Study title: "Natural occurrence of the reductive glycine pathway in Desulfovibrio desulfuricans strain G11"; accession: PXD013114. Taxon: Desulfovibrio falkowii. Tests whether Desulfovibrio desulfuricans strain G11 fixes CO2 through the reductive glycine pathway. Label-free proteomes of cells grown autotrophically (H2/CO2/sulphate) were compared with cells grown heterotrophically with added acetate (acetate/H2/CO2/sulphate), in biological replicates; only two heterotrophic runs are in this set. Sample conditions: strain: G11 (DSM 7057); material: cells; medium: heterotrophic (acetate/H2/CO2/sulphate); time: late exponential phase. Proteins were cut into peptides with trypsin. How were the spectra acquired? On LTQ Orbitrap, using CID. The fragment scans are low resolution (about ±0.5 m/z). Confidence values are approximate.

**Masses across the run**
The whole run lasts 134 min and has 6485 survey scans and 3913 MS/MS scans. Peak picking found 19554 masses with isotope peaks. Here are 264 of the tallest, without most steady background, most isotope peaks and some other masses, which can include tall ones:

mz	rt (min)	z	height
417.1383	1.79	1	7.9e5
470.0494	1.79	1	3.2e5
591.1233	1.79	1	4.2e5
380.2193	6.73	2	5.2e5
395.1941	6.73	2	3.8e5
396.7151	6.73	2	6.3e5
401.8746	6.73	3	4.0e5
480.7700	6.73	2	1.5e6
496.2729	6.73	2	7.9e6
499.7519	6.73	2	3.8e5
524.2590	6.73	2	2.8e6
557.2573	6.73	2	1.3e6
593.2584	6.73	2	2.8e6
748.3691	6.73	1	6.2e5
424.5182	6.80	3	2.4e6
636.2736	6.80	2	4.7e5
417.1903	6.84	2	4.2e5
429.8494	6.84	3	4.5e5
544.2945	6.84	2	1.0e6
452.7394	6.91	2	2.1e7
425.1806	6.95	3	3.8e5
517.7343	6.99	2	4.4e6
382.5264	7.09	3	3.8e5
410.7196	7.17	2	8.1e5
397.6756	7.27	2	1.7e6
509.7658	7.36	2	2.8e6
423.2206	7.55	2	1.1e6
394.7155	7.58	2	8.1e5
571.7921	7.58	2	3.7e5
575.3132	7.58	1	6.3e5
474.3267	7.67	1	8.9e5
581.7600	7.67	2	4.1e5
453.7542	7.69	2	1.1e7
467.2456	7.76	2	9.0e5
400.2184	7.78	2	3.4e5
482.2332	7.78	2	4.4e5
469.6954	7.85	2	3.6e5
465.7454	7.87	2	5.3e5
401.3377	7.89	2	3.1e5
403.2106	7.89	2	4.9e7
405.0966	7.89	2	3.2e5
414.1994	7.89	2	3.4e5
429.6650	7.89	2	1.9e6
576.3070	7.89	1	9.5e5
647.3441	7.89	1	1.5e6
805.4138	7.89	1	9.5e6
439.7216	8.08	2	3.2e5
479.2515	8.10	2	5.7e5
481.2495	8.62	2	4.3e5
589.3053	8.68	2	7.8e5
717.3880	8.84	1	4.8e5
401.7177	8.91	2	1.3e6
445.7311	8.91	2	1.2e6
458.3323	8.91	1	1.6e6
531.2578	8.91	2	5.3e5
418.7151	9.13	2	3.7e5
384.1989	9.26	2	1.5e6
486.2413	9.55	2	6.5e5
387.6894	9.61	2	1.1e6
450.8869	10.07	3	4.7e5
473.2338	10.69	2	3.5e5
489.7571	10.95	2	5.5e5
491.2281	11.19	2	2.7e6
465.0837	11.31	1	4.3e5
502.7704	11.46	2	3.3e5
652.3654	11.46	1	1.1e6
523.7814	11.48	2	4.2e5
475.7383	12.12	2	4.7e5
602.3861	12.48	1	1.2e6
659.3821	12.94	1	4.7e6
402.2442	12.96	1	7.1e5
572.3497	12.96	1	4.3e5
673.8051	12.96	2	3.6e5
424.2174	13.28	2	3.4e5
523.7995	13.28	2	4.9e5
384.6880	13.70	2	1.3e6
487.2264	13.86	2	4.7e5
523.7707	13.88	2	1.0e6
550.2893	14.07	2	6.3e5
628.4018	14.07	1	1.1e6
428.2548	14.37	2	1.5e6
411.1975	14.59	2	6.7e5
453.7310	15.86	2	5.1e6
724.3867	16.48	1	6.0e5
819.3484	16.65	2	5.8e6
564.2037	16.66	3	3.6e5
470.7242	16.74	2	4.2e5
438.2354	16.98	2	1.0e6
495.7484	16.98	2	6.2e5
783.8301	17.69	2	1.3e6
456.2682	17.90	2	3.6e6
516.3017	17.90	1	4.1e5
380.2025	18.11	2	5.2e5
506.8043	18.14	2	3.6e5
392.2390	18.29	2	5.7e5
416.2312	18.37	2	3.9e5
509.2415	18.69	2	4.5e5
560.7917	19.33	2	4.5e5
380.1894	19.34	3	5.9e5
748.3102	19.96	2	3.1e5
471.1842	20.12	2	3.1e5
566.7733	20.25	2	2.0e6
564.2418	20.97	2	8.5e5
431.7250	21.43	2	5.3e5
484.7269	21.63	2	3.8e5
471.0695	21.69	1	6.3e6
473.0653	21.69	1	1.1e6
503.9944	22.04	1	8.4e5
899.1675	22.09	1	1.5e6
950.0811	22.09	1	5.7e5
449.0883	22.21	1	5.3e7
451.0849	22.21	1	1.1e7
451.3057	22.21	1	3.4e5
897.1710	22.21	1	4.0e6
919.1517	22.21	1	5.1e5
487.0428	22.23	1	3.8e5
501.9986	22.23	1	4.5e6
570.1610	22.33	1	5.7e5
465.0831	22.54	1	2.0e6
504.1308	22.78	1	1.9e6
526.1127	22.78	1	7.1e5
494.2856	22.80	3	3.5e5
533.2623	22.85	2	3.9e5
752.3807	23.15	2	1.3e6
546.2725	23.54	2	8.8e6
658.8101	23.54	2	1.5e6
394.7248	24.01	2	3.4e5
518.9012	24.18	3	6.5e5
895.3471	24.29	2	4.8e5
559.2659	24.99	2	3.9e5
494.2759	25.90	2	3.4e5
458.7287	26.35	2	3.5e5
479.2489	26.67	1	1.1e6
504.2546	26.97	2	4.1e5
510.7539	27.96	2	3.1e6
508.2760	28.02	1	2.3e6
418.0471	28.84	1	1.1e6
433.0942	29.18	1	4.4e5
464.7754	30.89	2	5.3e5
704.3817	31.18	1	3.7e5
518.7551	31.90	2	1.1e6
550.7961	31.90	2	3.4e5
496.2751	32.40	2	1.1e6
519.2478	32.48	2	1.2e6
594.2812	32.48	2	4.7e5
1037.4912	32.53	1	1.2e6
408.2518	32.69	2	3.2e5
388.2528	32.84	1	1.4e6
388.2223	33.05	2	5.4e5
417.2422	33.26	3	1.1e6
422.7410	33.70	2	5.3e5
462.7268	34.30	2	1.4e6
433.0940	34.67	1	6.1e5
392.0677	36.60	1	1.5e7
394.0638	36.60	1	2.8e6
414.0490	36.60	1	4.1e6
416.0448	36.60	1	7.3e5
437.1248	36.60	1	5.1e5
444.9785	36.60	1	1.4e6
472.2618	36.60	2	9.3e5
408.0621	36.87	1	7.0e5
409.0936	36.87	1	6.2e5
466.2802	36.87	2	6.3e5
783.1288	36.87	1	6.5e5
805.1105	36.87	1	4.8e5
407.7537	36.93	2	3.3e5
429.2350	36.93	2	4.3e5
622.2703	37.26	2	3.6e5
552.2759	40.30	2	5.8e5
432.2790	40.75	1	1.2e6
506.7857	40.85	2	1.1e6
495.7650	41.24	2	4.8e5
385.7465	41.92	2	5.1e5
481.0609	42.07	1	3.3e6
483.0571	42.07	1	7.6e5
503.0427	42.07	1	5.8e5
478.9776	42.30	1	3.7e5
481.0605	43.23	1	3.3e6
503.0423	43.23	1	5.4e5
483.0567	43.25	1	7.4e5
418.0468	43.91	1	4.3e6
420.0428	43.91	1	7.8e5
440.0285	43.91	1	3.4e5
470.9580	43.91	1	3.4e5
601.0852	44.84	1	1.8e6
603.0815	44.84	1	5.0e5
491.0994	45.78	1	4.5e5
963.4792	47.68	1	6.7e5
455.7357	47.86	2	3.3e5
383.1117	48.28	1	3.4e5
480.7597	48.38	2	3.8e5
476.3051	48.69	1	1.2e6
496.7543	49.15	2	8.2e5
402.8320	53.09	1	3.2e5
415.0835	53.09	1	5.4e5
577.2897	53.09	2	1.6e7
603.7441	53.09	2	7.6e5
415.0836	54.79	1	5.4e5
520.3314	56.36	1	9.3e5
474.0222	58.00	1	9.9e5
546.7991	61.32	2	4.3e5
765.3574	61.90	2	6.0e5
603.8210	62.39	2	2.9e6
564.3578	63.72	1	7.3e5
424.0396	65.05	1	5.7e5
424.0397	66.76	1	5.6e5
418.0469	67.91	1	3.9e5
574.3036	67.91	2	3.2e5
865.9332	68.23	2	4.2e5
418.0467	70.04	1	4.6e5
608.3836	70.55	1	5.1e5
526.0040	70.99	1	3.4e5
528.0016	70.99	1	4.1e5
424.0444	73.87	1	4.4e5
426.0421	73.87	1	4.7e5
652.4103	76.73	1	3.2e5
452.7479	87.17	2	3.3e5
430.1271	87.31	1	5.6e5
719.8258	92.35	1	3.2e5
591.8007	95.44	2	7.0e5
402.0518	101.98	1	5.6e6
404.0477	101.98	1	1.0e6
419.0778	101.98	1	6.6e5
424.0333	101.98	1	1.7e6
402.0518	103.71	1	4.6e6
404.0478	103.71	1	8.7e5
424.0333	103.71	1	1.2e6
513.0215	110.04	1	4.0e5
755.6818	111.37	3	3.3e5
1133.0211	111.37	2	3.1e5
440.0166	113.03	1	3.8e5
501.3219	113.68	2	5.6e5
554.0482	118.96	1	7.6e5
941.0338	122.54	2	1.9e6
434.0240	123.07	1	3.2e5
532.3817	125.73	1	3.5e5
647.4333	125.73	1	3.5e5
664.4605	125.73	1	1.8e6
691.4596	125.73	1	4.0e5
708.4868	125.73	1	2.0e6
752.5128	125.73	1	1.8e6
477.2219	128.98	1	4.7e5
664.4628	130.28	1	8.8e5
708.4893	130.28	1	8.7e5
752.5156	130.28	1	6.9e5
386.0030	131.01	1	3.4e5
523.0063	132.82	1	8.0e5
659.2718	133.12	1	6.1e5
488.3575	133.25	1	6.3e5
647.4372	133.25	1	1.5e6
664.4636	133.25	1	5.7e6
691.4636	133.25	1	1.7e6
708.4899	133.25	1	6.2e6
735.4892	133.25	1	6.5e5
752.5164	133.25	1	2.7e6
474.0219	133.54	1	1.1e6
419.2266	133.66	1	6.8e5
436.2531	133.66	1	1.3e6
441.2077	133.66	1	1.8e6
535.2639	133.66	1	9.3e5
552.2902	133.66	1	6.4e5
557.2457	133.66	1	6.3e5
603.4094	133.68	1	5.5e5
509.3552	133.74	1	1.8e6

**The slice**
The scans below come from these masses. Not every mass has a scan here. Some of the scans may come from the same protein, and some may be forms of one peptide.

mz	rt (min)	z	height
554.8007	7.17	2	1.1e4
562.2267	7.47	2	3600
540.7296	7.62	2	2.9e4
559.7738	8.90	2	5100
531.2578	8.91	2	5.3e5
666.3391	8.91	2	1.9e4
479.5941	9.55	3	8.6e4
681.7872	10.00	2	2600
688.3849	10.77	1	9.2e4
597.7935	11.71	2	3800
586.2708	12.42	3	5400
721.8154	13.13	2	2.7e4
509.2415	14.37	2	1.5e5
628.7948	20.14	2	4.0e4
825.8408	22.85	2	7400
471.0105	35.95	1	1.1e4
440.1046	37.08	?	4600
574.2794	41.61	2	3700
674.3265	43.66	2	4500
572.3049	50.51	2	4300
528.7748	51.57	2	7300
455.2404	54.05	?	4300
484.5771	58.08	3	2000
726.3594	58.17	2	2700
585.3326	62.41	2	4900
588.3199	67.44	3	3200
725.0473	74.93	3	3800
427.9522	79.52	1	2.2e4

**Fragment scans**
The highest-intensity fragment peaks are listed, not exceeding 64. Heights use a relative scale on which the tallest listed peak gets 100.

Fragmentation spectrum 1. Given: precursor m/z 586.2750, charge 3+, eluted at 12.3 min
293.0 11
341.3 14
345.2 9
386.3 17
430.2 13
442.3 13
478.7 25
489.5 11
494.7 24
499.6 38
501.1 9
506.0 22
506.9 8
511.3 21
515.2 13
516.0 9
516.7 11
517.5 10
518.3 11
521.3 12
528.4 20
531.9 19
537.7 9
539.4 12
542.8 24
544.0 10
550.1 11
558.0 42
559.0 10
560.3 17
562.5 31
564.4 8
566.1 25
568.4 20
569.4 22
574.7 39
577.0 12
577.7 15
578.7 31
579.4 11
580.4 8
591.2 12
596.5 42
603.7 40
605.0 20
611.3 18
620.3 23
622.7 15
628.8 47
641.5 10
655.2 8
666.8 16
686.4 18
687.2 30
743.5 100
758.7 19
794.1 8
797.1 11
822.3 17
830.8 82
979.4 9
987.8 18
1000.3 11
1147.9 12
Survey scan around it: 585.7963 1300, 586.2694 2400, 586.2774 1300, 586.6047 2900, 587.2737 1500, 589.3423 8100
Peak annotations:
489.5 y_4
499.6 y_10^2+
578.7 y_12^2+
628.8 y_13^2+
743.5 y_15^2+
830.8 y_16^2+
501.1 b_4
558.0 b_11^2+
686.4 y_14^2+ or b_6-NH3
Proposed peptide: PC(+71.04)NDTTGPEGAGPRTGR, fairly confident, 90%
Source protein: Uncharacterized protein (Defa_25180, A0ABQ0EB80)

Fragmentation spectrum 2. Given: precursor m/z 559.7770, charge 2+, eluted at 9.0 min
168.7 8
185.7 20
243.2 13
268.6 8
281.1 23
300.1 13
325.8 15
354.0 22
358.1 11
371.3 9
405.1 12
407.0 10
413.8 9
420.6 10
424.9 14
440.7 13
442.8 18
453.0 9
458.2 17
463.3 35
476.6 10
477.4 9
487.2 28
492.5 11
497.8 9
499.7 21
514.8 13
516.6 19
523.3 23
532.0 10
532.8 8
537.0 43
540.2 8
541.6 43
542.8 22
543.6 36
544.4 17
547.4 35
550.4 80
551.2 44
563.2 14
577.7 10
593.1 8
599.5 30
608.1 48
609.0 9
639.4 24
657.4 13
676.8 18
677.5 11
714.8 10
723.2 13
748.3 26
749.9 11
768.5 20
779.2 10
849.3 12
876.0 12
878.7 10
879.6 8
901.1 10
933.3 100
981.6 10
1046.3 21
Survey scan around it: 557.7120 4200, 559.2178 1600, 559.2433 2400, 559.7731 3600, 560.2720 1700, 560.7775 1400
Peak annotations:
463.3 y_5
748.3 y_8
933.3 y_11
243.2 b_3
300.1 b_4
371.3 b_5
168.7 b_2-NH3
354.0 b_5-NH3
540.2 b_7-NH3
550.4 p-H2O^2+
Proposed peptide: NAGGAADVSASAK, confident, 98%
Source protein: Methyl-accepting chemotaxis protein (Defa_15510, A0ABQ0E8F3)

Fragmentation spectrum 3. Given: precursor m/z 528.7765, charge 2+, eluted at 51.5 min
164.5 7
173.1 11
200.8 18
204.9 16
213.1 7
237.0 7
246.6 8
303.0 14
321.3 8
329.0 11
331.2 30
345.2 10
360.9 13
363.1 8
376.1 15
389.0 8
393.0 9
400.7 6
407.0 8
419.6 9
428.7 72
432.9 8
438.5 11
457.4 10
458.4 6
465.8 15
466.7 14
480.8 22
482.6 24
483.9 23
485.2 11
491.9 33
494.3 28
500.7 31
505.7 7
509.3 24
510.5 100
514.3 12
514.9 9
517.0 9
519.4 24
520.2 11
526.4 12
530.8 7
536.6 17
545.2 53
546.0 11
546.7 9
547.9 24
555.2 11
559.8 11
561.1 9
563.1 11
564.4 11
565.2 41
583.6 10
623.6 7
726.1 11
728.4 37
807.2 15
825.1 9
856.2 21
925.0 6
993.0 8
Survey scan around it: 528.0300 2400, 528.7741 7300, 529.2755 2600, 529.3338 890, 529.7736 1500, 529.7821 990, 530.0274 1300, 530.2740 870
Peak annotations:
331.2 y_3
494.3 y_4
565.2 y_5
728.4 y_6
856.2 y_7
428.7 y_7^2+
485.2 y_8^2+
200.8 b_2
329.0 b_3
491.9 b_4
563.1 b_5
726.1 b_6
545.2 b_5-H2O
173.1 a_2
Proposed peptide: SLQYAYVGR, confident, 99%
Source protein: Large ribosomal subunit protein bL20 (rplT, A0ABQ0EAR8)

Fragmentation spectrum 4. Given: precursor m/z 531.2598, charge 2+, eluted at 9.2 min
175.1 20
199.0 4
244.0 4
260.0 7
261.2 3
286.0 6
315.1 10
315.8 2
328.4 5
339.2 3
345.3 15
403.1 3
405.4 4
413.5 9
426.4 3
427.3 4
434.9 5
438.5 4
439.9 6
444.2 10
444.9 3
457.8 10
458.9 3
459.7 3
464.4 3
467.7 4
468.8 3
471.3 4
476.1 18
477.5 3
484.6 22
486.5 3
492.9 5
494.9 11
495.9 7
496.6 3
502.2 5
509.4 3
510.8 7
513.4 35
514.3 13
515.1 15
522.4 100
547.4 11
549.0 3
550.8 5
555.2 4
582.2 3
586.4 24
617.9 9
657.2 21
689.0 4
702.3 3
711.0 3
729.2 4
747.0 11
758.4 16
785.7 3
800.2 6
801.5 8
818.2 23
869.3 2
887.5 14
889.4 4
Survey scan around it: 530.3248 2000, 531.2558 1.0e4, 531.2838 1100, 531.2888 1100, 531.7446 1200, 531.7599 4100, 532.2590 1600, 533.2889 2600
Peak annotations:
244.0 y_2
315.1 y_3
444.2 y_4
515.1 y_5
586.4 y_6
657.2 y_7
758.4 y_8
887.5 y_9
175.1 b_2
476.1 b_5
547.4 b_6
747.0 b_8
818.2 b_9
869.3 y_9-H2O
286.0 b_3-H2O
729.2 b_8-H2O
800.2 b_9-H2O
522.4 p-H2O^2+
Proposed peptide: SSETAAAEAPK, confident, 99%
Source protein: Large ribosomal subunit protein bL17 (rplQ, A0ABQ0E987)

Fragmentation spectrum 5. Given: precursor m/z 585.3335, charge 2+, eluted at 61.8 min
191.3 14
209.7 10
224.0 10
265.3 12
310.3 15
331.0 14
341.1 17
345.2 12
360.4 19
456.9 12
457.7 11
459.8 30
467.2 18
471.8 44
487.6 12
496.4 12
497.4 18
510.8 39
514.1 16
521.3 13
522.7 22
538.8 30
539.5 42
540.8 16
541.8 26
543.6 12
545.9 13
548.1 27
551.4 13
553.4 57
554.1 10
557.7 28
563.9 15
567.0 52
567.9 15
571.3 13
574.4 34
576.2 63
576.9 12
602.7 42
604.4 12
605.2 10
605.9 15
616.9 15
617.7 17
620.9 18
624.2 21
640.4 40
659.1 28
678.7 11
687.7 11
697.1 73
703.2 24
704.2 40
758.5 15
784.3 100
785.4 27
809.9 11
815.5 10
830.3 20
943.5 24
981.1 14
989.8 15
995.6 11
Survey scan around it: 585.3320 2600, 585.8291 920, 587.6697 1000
Peak annotations:
758.5 y_7
943.5 y_9
341.1 b_3
640.4 b_6
995.6 b_10
576.2 p-H2O^2+
Proposed peptide: LLNAVEAVNAR, fairly confident, 95%
Source protein: UDP-glucose 6-dehydrogenase (Defa_12430, A0ABQ0E7N0)

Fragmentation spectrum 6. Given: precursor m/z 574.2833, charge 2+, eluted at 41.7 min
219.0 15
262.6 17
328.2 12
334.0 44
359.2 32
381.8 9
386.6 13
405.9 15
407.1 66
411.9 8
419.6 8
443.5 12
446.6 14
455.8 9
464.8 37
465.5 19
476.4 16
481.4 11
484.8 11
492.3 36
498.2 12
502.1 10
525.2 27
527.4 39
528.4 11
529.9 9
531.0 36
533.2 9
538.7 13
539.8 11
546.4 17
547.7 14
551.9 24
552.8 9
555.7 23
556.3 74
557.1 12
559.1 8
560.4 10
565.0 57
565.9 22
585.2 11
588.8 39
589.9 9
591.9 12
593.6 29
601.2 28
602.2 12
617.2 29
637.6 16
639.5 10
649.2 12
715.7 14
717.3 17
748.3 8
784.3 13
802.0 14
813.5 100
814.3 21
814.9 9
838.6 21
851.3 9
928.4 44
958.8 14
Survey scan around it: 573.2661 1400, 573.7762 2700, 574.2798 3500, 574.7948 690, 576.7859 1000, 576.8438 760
Peak annotations:
546.4 y_5
617.2 y_6
813.5 y_8
407.1 y_8^2+
928.4 y_9
464.8 y_9^2+
219.0 b_2
334.0 b_3
601.2 b_6
565.0 p-H2O^2+
602.2 b_6 M+1
Proposed peptide: AFDPVAADNAR at M+1, fairly confident, 95%
Source protein: UDP-glucose 6-dehydrogenase (Defa_12430, A0ABQ0E7N0)

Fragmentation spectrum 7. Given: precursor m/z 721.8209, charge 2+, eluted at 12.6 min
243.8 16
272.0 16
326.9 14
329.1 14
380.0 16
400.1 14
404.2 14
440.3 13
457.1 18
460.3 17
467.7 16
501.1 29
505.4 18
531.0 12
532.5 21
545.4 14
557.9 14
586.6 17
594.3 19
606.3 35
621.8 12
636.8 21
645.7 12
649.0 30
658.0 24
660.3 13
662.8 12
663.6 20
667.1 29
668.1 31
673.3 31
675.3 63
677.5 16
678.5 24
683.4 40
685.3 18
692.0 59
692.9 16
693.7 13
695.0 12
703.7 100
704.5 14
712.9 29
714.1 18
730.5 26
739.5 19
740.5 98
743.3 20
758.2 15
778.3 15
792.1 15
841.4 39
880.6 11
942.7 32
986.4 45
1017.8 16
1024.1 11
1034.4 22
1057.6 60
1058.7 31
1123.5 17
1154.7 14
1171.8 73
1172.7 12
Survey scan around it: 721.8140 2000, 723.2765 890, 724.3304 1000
Peak annotations:
329.1 y_3
400.1 y_4
457.1 y_5
683.4 y_7
740.5 y_8
841.4 y_9
942.7 y_10
1057.6 y_11
1171.8 y_12
673.3 y_13^2+
501.1 b_4
703.7 b_6
986.4 b_9
440.3 y_5-NH3
685.3 b_6-H2O
743.3 b_7-NH3
675.3 a_6
272.0 b_2 or y_2
586.6 y_12^2+ or y_6
712.9 p-H2O^2+
704.5 b_6 M+1
1058.7 y_11 M+1
1172.7 y_12 M+1
Proposed peptide: PC(+71.04)NDTTGPEGAGPR, confident, 99%
Source protein: Uncharacterized protein (Defa_25180, A0ABQ0EB80)

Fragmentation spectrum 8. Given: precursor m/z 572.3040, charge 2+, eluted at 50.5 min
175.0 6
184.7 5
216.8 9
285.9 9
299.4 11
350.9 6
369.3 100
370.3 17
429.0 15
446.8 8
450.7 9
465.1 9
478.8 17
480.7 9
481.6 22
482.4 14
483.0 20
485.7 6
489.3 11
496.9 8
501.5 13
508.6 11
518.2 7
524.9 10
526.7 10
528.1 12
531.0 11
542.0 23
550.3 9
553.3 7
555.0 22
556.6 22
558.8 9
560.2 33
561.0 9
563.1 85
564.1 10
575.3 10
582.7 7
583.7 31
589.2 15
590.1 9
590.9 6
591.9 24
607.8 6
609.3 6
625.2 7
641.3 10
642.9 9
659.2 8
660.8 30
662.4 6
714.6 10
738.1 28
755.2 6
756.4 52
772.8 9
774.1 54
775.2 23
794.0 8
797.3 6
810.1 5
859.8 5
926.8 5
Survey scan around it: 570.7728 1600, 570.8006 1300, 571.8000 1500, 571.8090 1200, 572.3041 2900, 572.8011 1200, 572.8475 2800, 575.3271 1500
Peak annotations:
175.0 y_1
369.3 y_3
482.4 y_4
583.7 y_5
797.3 y_7
560.2 b_5
429.0 b_4-H2O
756.4 b_7-H2O
563.1 p-H2O^2+
370.3 y_3 M+1
561.0 b_5 M+1
Proposed peptide: TDETITLPPR at M+1, confident, 99%
Source protein: Integration host factor subunit alpha (Defa_25410, A0ABQ0EB61)

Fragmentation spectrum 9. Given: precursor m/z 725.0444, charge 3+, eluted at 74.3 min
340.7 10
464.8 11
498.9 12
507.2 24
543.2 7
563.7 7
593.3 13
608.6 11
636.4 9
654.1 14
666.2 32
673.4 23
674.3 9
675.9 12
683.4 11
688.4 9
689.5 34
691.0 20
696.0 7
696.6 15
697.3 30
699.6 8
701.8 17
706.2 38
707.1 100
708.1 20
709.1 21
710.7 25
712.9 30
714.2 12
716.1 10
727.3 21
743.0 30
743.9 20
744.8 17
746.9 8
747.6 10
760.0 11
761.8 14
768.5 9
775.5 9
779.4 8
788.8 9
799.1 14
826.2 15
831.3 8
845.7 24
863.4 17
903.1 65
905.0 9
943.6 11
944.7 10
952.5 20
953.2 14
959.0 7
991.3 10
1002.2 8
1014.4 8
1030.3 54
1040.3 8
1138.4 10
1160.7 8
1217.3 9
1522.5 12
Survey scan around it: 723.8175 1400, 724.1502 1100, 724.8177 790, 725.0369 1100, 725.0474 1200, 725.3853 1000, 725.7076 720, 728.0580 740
Peak annotations:
716.1 y_14^2+
845.7 y_16^2+
903.1 y_17^2+
952.5 y_18^2+
1002.2 y_19^2+
1030.3 y_20^2+
666.2 b_13^2+
697.3 y_7-NH3
707.1 y_14-H2O^2+
498.9 b_10-H2O^2+
943.6 b_9 or y_18-H2O^2+
1014.4 b_20^2+ or b_10
Proposed peptide: IGVVDMQTVATQSEPAEAAKK, confident, 99%
Source protein: OmpH family outer membrane protein (Defa_19270, A0ABQ0E9G0)

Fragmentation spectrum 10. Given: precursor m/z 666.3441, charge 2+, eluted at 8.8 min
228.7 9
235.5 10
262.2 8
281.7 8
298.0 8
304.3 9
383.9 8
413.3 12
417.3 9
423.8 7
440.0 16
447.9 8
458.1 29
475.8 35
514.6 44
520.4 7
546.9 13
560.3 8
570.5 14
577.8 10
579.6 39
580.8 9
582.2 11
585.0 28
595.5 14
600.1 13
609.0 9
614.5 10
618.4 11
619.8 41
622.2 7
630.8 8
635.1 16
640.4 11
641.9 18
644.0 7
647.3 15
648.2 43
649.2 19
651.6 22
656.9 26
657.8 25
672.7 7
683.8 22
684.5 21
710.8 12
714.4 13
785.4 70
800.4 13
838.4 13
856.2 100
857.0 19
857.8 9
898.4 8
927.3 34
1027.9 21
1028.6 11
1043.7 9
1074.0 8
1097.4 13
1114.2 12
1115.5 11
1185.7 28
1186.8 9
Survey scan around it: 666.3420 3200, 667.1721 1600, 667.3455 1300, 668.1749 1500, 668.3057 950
Relative to scan 4, this peptide measures about 270.17 Da heavier. The peaks in common include scan 4's b_5. Moved by the same mass: scan 4's y_3 to 585.0 (y_6 here), y_4 to 714.4 (y_7 here), y_5 to 785.4 (y_8 here), y_6 to 856.2 (y_9 here), y_7 to 927.3 (y_10 here).
Peak annotations:
417.3 y_4
585.0 y_6
714.4 y_7
785.4 y_8
856.2 y_9
927.3 y_10
1028.6 y_11
514.6 y_11^2+
579.6 y_12^2+
475.8 b_5
546.9 b_6
1114.2 b_12
458.1 b_5-H2O
600.1 b_7-H2O
1097.4 b_12-NH3
447.9 a_5
857.0 y_9 M+1
Proposed peptide: SSETAAAEAPKAAK, confident, 99%
Source protein: Large ribosomal subunit protein bL17 (rplQ, A0ABQ0E987)

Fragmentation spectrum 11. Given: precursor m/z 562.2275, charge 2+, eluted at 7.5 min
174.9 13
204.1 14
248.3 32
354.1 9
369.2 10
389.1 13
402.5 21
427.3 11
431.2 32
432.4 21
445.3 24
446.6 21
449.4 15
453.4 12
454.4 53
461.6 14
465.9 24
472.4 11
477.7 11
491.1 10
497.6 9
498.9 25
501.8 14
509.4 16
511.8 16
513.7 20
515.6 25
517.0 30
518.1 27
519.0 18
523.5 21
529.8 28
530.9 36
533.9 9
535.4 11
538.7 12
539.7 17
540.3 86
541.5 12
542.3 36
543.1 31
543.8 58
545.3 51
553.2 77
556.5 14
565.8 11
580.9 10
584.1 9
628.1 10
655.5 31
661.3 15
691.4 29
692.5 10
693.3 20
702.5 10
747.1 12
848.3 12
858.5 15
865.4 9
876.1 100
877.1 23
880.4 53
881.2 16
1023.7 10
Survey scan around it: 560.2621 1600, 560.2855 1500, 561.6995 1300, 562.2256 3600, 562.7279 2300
Peak annotations:
248.3 y_2
540.3 y_4
655.5 y_5
454.4 y_7^2+
511.8 y_8^2+
584.1 b_5
553.2 p-H2O^2+
541.5 y_4 M+1
Proposed peptide: TDDHDYETK, leaning, 65%
Source protein: Translation initiation factor IF-3 (infC, A0ABQ0EA93), if the peptide is right

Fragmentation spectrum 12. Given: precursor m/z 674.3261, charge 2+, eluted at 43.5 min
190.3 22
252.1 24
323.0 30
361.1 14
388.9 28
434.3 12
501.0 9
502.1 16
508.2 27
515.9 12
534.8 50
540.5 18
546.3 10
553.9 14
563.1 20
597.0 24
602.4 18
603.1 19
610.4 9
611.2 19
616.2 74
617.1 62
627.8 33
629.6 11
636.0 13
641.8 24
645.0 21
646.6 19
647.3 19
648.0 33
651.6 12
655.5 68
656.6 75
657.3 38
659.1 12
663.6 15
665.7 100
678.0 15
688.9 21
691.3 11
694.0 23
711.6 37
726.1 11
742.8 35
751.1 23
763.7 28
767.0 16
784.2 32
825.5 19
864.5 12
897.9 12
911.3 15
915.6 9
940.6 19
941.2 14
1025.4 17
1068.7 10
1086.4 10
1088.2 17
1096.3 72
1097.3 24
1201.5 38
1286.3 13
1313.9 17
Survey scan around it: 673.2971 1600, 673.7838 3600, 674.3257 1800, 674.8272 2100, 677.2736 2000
Peak annotations:
434.3 y_4
597.0 y_5
1025.4 y_9
1096.3 y_10
252.1 b_2
323.0 b_3
751.1 b_7
1201.5 b_11
1097.3 y_10 M+1
Proposed peptide: NHADSLIYGTEK, confident, 98%
Source protein: Chaperone protein DnaK (dnaK, A0ABQ0E4B6)

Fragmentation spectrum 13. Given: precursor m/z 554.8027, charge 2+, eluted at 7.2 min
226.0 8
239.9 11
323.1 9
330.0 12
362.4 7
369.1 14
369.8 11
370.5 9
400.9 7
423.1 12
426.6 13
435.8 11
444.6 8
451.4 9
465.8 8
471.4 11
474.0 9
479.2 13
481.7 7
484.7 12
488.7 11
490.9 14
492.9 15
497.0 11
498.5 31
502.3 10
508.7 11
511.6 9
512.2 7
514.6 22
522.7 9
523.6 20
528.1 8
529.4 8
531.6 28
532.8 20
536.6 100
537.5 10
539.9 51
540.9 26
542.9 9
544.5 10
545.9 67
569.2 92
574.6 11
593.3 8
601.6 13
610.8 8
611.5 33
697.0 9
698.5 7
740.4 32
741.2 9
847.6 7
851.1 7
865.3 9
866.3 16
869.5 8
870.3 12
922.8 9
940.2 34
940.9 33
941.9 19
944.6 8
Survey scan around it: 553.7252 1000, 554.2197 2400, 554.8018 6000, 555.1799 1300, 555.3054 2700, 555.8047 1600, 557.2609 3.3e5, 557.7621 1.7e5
Peak annotations:
611.5 y_6
740.4 y_7
869.5 y_8
940.2 y_9
239.9 b_3
369.1 b_4
569.2 b_6
865.3 b_9
481.7 b_10^2+
226.0 y_2-H2O
593.3 y_6-H2O
847.6 b_9-H2O
944.6 b_10-H2O
545.9 p-H2O^2+
741.2 y_7 M+1
Proposed peptide: PAAEEAPAKPK, confident, 99%
Source protein: Large ribosomal subunit protein bL17 (rplQ, A0ABQ0E987)

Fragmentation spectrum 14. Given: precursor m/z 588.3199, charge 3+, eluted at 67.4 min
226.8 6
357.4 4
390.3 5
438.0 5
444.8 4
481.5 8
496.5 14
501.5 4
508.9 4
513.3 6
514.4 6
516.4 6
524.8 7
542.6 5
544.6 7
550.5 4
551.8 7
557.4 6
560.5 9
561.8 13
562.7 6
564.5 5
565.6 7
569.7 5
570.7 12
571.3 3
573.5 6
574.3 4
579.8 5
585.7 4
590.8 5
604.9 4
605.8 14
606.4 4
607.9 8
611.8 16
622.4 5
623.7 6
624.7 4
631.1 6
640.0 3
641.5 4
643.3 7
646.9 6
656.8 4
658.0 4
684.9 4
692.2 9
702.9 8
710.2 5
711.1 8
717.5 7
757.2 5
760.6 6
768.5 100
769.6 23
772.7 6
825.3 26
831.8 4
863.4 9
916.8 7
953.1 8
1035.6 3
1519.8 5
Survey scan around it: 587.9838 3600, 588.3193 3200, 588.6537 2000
Peak annotations:
390.3 y_3
646.9 y_13^2+
768.5 y_15^2+
825.3 y_16^2+
Proposed peptide: IINEPTAASLAYGADKK at M+1, tentative, 40%
Source protein: Chaperone protein DnaK (dnaK, A0ABQ0E4B6), if the peptide is right

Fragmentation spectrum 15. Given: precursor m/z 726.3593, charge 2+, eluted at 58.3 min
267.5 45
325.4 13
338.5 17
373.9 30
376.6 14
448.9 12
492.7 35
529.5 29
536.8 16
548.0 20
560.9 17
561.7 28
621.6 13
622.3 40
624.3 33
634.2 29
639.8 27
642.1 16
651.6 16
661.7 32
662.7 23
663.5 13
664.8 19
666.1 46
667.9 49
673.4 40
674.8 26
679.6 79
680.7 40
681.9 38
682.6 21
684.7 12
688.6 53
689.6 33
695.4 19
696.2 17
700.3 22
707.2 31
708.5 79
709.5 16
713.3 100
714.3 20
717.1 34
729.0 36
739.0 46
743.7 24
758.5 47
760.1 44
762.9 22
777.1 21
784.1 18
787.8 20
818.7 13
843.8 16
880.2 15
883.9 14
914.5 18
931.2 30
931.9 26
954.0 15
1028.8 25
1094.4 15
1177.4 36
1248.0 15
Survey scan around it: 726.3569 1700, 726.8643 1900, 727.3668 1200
Peak annotations:
373.9 y_4
713.3 y_8
784.1 y_9
931.2 y_10
1094.4 y_11
667.9 b_5
739.0 b_6
1177.4 b_11
717.1 p-H2O^2+
714.3 y_8 M+1
Proposed peptide: VEEYFAPQGGVAGK, fairly confident, 90%
Source protein: UDP-glucose 6-dehydrogenase (Defa_12430, A0ABQ0E7N0)

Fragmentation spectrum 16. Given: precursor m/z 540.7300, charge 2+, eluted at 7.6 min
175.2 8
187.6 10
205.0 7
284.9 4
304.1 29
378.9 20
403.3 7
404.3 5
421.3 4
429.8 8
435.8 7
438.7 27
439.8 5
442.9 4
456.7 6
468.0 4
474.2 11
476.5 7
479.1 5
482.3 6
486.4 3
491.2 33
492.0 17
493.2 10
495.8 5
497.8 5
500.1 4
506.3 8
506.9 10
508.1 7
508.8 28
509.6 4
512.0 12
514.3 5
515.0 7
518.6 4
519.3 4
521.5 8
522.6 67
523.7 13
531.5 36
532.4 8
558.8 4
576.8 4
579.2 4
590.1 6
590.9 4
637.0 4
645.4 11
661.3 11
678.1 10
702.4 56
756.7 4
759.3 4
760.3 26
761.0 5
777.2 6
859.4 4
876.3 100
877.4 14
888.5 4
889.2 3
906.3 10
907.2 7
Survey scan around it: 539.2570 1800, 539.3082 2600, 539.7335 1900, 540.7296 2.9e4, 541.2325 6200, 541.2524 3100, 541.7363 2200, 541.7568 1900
Peak annotations:
175.2 y_1
304.1 y_2
403.3 y_3
474.2 y_4
645.4 y_6
702.4 y_7
876.3 y_8
438.7 y_8^2+
205.0 b_2
378.9 b_3
678.1 b_7
777.2 b_8
906.3 b_9
859.4 y_8-NH3
590.1 b_6-NH3
661.3 b_7-NH3
759.3 b_8-H2O
760.3 b_8-NH3
889.2 b_9-NH3
531.5 p-H2O^2+
877.4 y_8 M+1
907.2 b_9 M+1
Proposed peptide: GM(+15.99)C(+71.04)GGNAVER, confident, 99%
Source protein: Uncharacterized protein (Defa_25180, A0ABQ0EB80)

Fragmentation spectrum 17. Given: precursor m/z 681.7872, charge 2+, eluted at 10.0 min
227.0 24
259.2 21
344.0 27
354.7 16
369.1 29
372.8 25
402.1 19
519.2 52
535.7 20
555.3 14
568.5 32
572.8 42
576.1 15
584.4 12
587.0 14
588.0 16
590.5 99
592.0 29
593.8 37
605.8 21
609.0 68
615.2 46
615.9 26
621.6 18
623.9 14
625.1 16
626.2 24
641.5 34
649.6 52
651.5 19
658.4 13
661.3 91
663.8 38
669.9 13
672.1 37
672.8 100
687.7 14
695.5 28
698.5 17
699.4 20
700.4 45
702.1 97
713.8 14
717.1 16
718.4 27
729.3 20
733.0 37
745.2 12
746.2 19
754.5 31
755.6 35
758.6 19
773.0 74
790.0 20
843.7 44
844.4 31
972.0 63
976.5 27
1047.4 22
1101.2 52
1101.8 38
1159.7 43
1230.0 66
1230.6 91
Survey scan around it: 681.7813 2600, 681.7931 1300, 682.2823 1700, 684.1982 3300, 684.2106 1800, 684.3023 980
Peak annotations:
519.2 y_4
661.3 y_6
790.0 y_7
976.5 y_9
1047.4 y_10
702.1 b_7
773.0 b_8
844.4 b_9
369.1 b_4-H2O
745.2 a_8
672.8 p-H2O^2+
Proposed peptide: ADEADAEAAKEEN, confident, 99%
Source protein: Large ribosomal subunit protein bL17 (rplQ, A0ABQ0E987)

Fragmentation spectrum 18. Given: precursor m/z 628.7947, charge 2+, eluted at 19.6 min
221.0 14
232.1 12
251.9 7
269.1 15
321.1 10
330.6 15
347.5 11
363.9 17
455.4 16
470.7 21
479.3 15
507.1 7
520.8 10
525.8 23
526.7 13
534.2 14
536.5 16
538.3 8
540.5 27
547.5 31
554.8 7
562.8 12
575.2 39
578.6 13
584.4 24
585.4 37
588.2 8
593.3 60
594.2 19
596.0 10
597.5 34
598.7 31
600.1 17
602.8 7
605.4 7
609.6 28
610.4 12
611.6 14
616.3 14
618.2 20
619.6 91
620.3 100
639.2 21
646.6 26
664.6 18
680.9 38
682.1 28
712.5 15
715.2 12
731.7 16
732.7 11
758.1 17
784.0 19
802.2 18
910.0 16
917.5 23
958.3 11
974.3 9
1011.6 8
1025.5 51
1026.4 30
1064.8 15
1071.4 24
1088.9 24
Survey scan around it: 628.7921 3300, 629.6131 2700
Peak annotations:
232.1 y_2
575.2 y_5
802.2 y_8
917.5 y_9
974.3 y_10
593.3 y_12^2+
1025.5 b_11
619.6 p-H2O^2+
1026.4 b_11 M+1
Proposed peptide: APNGDAGVEVDGR, confident, 99%
Source protein: Chaperone protein DnaK (dnaK, A0ABQ0E4B6)

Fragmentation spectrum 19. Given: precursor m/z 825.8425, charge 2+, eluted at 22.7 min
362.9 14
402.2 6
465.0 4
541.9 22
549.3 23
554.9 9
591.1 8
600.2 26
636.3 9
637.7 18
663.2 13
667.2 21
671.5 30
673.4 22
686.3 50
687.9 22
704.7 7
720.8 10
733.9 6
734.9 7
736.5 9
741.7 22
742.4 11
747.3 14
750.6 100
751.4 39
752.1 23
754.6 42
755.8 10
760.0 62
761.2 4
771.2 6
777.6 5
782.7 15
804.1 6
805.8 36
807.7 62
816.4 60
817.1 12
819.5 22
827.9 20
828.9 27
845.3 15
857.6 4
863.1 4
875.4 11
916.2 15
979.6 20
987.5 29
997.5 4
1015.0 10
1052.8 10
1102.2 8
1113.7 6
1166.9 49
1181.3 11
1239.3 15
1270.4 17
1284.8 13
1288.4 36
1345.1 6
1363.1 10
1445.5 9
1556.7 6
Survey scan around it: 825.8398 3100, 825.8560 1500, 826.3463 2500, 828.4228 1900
Peak annotations:
362.9 y_3
549.3 y_5
402.2 b_3
600.2 b_5
671.5 b_6
845.3 b_7
916.2 b_8
987.5 b_9
1288.4 b_12
760.0 b_14^2+
816.4 p-H2O^2+
Proposed peptide: RMNTPAC(+71.04)AADDATEN, confident, 99%
Source protein: Uncharacterized protein (Defa_25180, A0ABQ0EB80)

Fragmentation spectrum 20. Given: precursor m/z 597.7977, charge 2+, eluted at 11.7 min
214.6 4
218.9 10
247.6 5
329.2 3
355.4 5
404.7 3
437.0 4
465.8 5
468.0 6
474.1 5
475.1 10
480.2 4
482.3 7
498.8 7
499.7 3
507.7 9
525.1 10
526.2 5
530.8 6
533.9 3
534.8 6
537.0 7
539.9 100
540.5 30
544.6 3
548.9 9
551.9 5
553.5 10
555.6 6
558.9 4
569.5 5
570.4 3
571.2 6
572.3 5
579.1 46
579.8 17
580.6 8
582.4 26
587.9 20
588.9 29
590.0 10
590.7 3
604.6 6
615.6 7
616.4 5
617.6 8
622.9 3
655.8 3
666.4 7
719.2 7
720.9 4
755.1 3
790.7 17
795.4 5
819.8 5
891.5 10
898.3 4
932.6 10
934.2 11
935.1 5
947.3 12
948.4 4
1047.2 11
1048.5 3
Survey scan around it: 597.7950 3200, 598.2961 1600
Peak annotations:
475.1 y_4
947.3 y_9
474.1 y_9^2+
539.9 y_10^2+
719.2 b_7
934.2 b_9
1047.2 b_10
218.9 a_2
587.9 p-H2O^2+
935.1 b_9 M+1
948.4 y_9 M+1
Proposed peptide: DMGTGKEQSIK at M+1, fairly confident, 95%
Source protein: Chaperone protein DnaK (dnaK, A0ABQ0E4B6)

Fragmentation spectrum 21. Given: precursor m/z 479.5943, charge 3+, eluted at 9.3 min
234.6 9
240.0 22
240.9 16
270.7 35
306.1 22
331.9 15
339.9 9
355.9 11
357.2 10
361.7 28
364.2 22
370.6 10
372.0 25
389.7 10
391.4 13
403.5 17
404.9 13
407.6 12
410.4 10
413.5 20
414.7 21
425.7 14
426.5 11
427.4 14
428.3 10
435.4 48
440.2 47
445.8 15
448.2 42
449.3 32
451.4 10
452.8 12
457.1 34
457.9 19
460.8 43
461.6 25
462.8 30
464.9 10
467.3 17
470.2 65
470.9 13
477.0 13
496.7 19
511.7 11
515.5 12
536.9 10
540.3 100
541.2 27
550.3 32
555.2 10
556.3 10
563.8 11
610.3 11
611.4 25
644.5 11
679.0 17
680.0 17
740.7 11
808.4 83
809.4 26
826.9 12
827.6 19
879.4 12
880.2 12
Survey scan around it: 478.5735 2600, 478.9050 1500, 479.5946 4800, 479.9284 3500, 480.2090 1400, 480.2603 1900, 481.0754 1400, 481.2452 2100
Peak annotations:
372.0 y_3
540.3 y_5
270.7 y_5^2+
611.4 y_6
435.4 y_8^2+
470.9 y_9^2+
550.3 b_6-H2O
440.2 b_9-H2O^2+
370.6 y_7^2+ or y_11^3+
541.2 y_5 M+1
Proposed peptide: EAKPAAEEAPAKPK, confident, 99%
Source protein: Large ribosomal subunit protein bL17 (rplQ, A0ABQ0E987)

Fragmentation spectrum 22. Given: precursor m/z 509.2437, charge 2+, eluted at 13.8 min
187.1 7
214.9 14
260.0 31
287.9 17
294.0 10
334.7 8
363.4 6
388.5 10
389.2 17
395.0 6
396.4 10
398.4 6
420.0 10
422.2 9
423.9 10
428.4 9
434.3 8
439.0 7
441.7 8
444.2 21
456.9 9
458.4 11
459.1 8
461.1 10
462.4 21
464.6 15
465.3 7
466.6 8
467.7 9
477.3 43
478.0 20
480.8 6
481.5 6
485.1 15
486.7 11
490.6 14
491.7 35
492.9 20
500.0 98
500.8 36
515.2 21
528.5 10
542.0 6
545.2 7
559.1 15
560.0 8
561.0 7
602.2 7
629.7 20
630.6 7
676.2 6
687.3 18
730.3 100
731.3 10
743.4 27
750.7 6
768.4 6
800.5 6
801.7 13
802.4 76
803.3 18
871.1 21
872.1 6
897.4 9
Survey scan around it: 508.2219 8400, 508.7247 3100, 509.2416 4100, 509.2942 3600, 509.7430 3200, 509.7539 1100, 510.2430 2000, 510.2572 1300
Peak annotations:
515.2 y_5
730.3 y_7
422.2 y_8^2+
287.9 b_2
389.2 b_3
485.1 b_4-H2O
768.4 b_7-H2O
260.0 a_2
500.0 p-H2O^2+
731.3 y_7 M+1
Proposed peptide: C(+71.04)ITNPEGGR, fairly confident, 95%
Source protein: Chaperone protein DnaK (dnaK, A0ABQ0E4B6)

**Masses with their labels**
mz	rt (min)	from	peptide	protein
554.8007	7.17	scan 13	PAAEEAPAKPK	rplQ
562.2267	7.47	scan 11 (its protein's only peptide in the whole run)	TDDHDYETK (uncertain)	infC, if the peptide is right (rests on one peptide)
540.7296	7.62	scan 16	GM(+15.99)C(+71.04)GGNAVER	Uncharacterized protein (A0ABQ0EB80)
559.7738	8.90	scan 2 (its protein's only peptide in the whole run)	NAGGAADVSASAK	Methyl-accepting chemotaxis protein (A0ABQ0E8F3) (rests on one peptide)
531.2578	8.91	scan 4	SSETAAAEAPK	rplQ
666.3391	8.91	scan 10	SSETAAAEAPKAAK	rplQ
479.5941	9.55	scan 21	EAKPAAEEAPAKPK	rplQ
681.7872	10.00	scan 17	ADEADAEAAKEEN	rplQ
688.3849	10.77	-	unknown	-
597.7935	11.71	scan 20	DMGTGKEQSIK at M+1	dnaK
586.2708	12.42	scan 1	PC(+71.04)NDTTGPEGAGPRTGR	Uncharacterized protein (A0ABQ0EB80)
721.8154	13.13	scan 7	PC(+71.04)NDTTGPEGAGPR	Uncharacterized protein (A0ABQ0EB80)
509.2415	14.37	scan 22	C(+71.04)ITNPEGGR	dnaK
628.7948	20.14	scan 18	APNGDAGVEVDGR	dnaK
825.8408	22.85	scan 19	RMNTPAC(+71.04)AADDATEN	Uncharacterized protein (A0ABQ0EB80)
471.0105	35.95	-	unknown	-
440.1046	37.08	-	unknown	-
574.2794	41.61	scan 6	AFDPVAADNAR at M+1	UDP-glucose 6-dehydrogenase (A0ABQ0E7N0)
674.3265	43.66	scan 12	NHADSLIYGTEK	dnaK
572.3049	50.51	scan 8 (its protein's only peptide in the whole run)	TDETITLPPR at M+1	Integration host factor subunit alpha (A0ABQ0EB61) (rests on one peptide)
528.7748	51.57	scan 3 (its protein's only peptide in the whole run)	SLQYAYVGR	rplT (rests on one peptide)
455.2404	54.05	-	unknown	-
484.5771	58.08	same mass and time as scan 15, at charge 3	VEEYFAPQGGVAGK	UDP-glucose 6-dehydrogenase (A0ABQ0E7N0)
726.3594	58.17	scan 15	VEEYFAPQGGVAGK	UDP-glucose 6-dehydrogenase (A0ABQ0E7N0)
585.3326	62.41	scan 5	LLNAVEAVNAR	UDP-glucose 6-dehydrogenase (A0ABQ0E7N0)
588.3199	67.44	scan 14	IINEPTAASLAYGADKK at M+1 (only a guess)	dnaK, if the peptide is right
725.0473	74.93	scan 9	IGVVDMQTVATQSEPAEAAKK	OmpH family outer membrane protein (A0ABQ0E9G0)
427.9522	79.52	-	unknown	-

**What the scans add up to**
- Scans 1, 7, 16 and 19: 4 peptides of Uncharacterized protein (Defa_25180, A0ABQ0EB80). These scans cover residues 2-28 and 75-89 of its 89 residues.
- Scans 4, 10, 13, 17 and 21: 5 peptides of Large ribosomal subunit protein bL17 (rplQ, A0ABQ0E987). These scans cover residues 119-132, 138-151 and 158-170 of its 170 residues.
- Scans 5, 6 and 15: 3 peptides of UDP-glucose 6-dehydrogenase (Defa_12430, A0ABQ0E7N0). These scans cover residues 287-297, 306-319 and 356-366 of its 444 residues.
- Scans 12, 18, 20 and 22: 4 peptides of Chaperone protein DnaK (dnaK, A0ABQ0E4B6). These scans cover residues 26-34, 95-107, 484-494 and 531-542 of its 638 residues. Scan 14 may belong here too.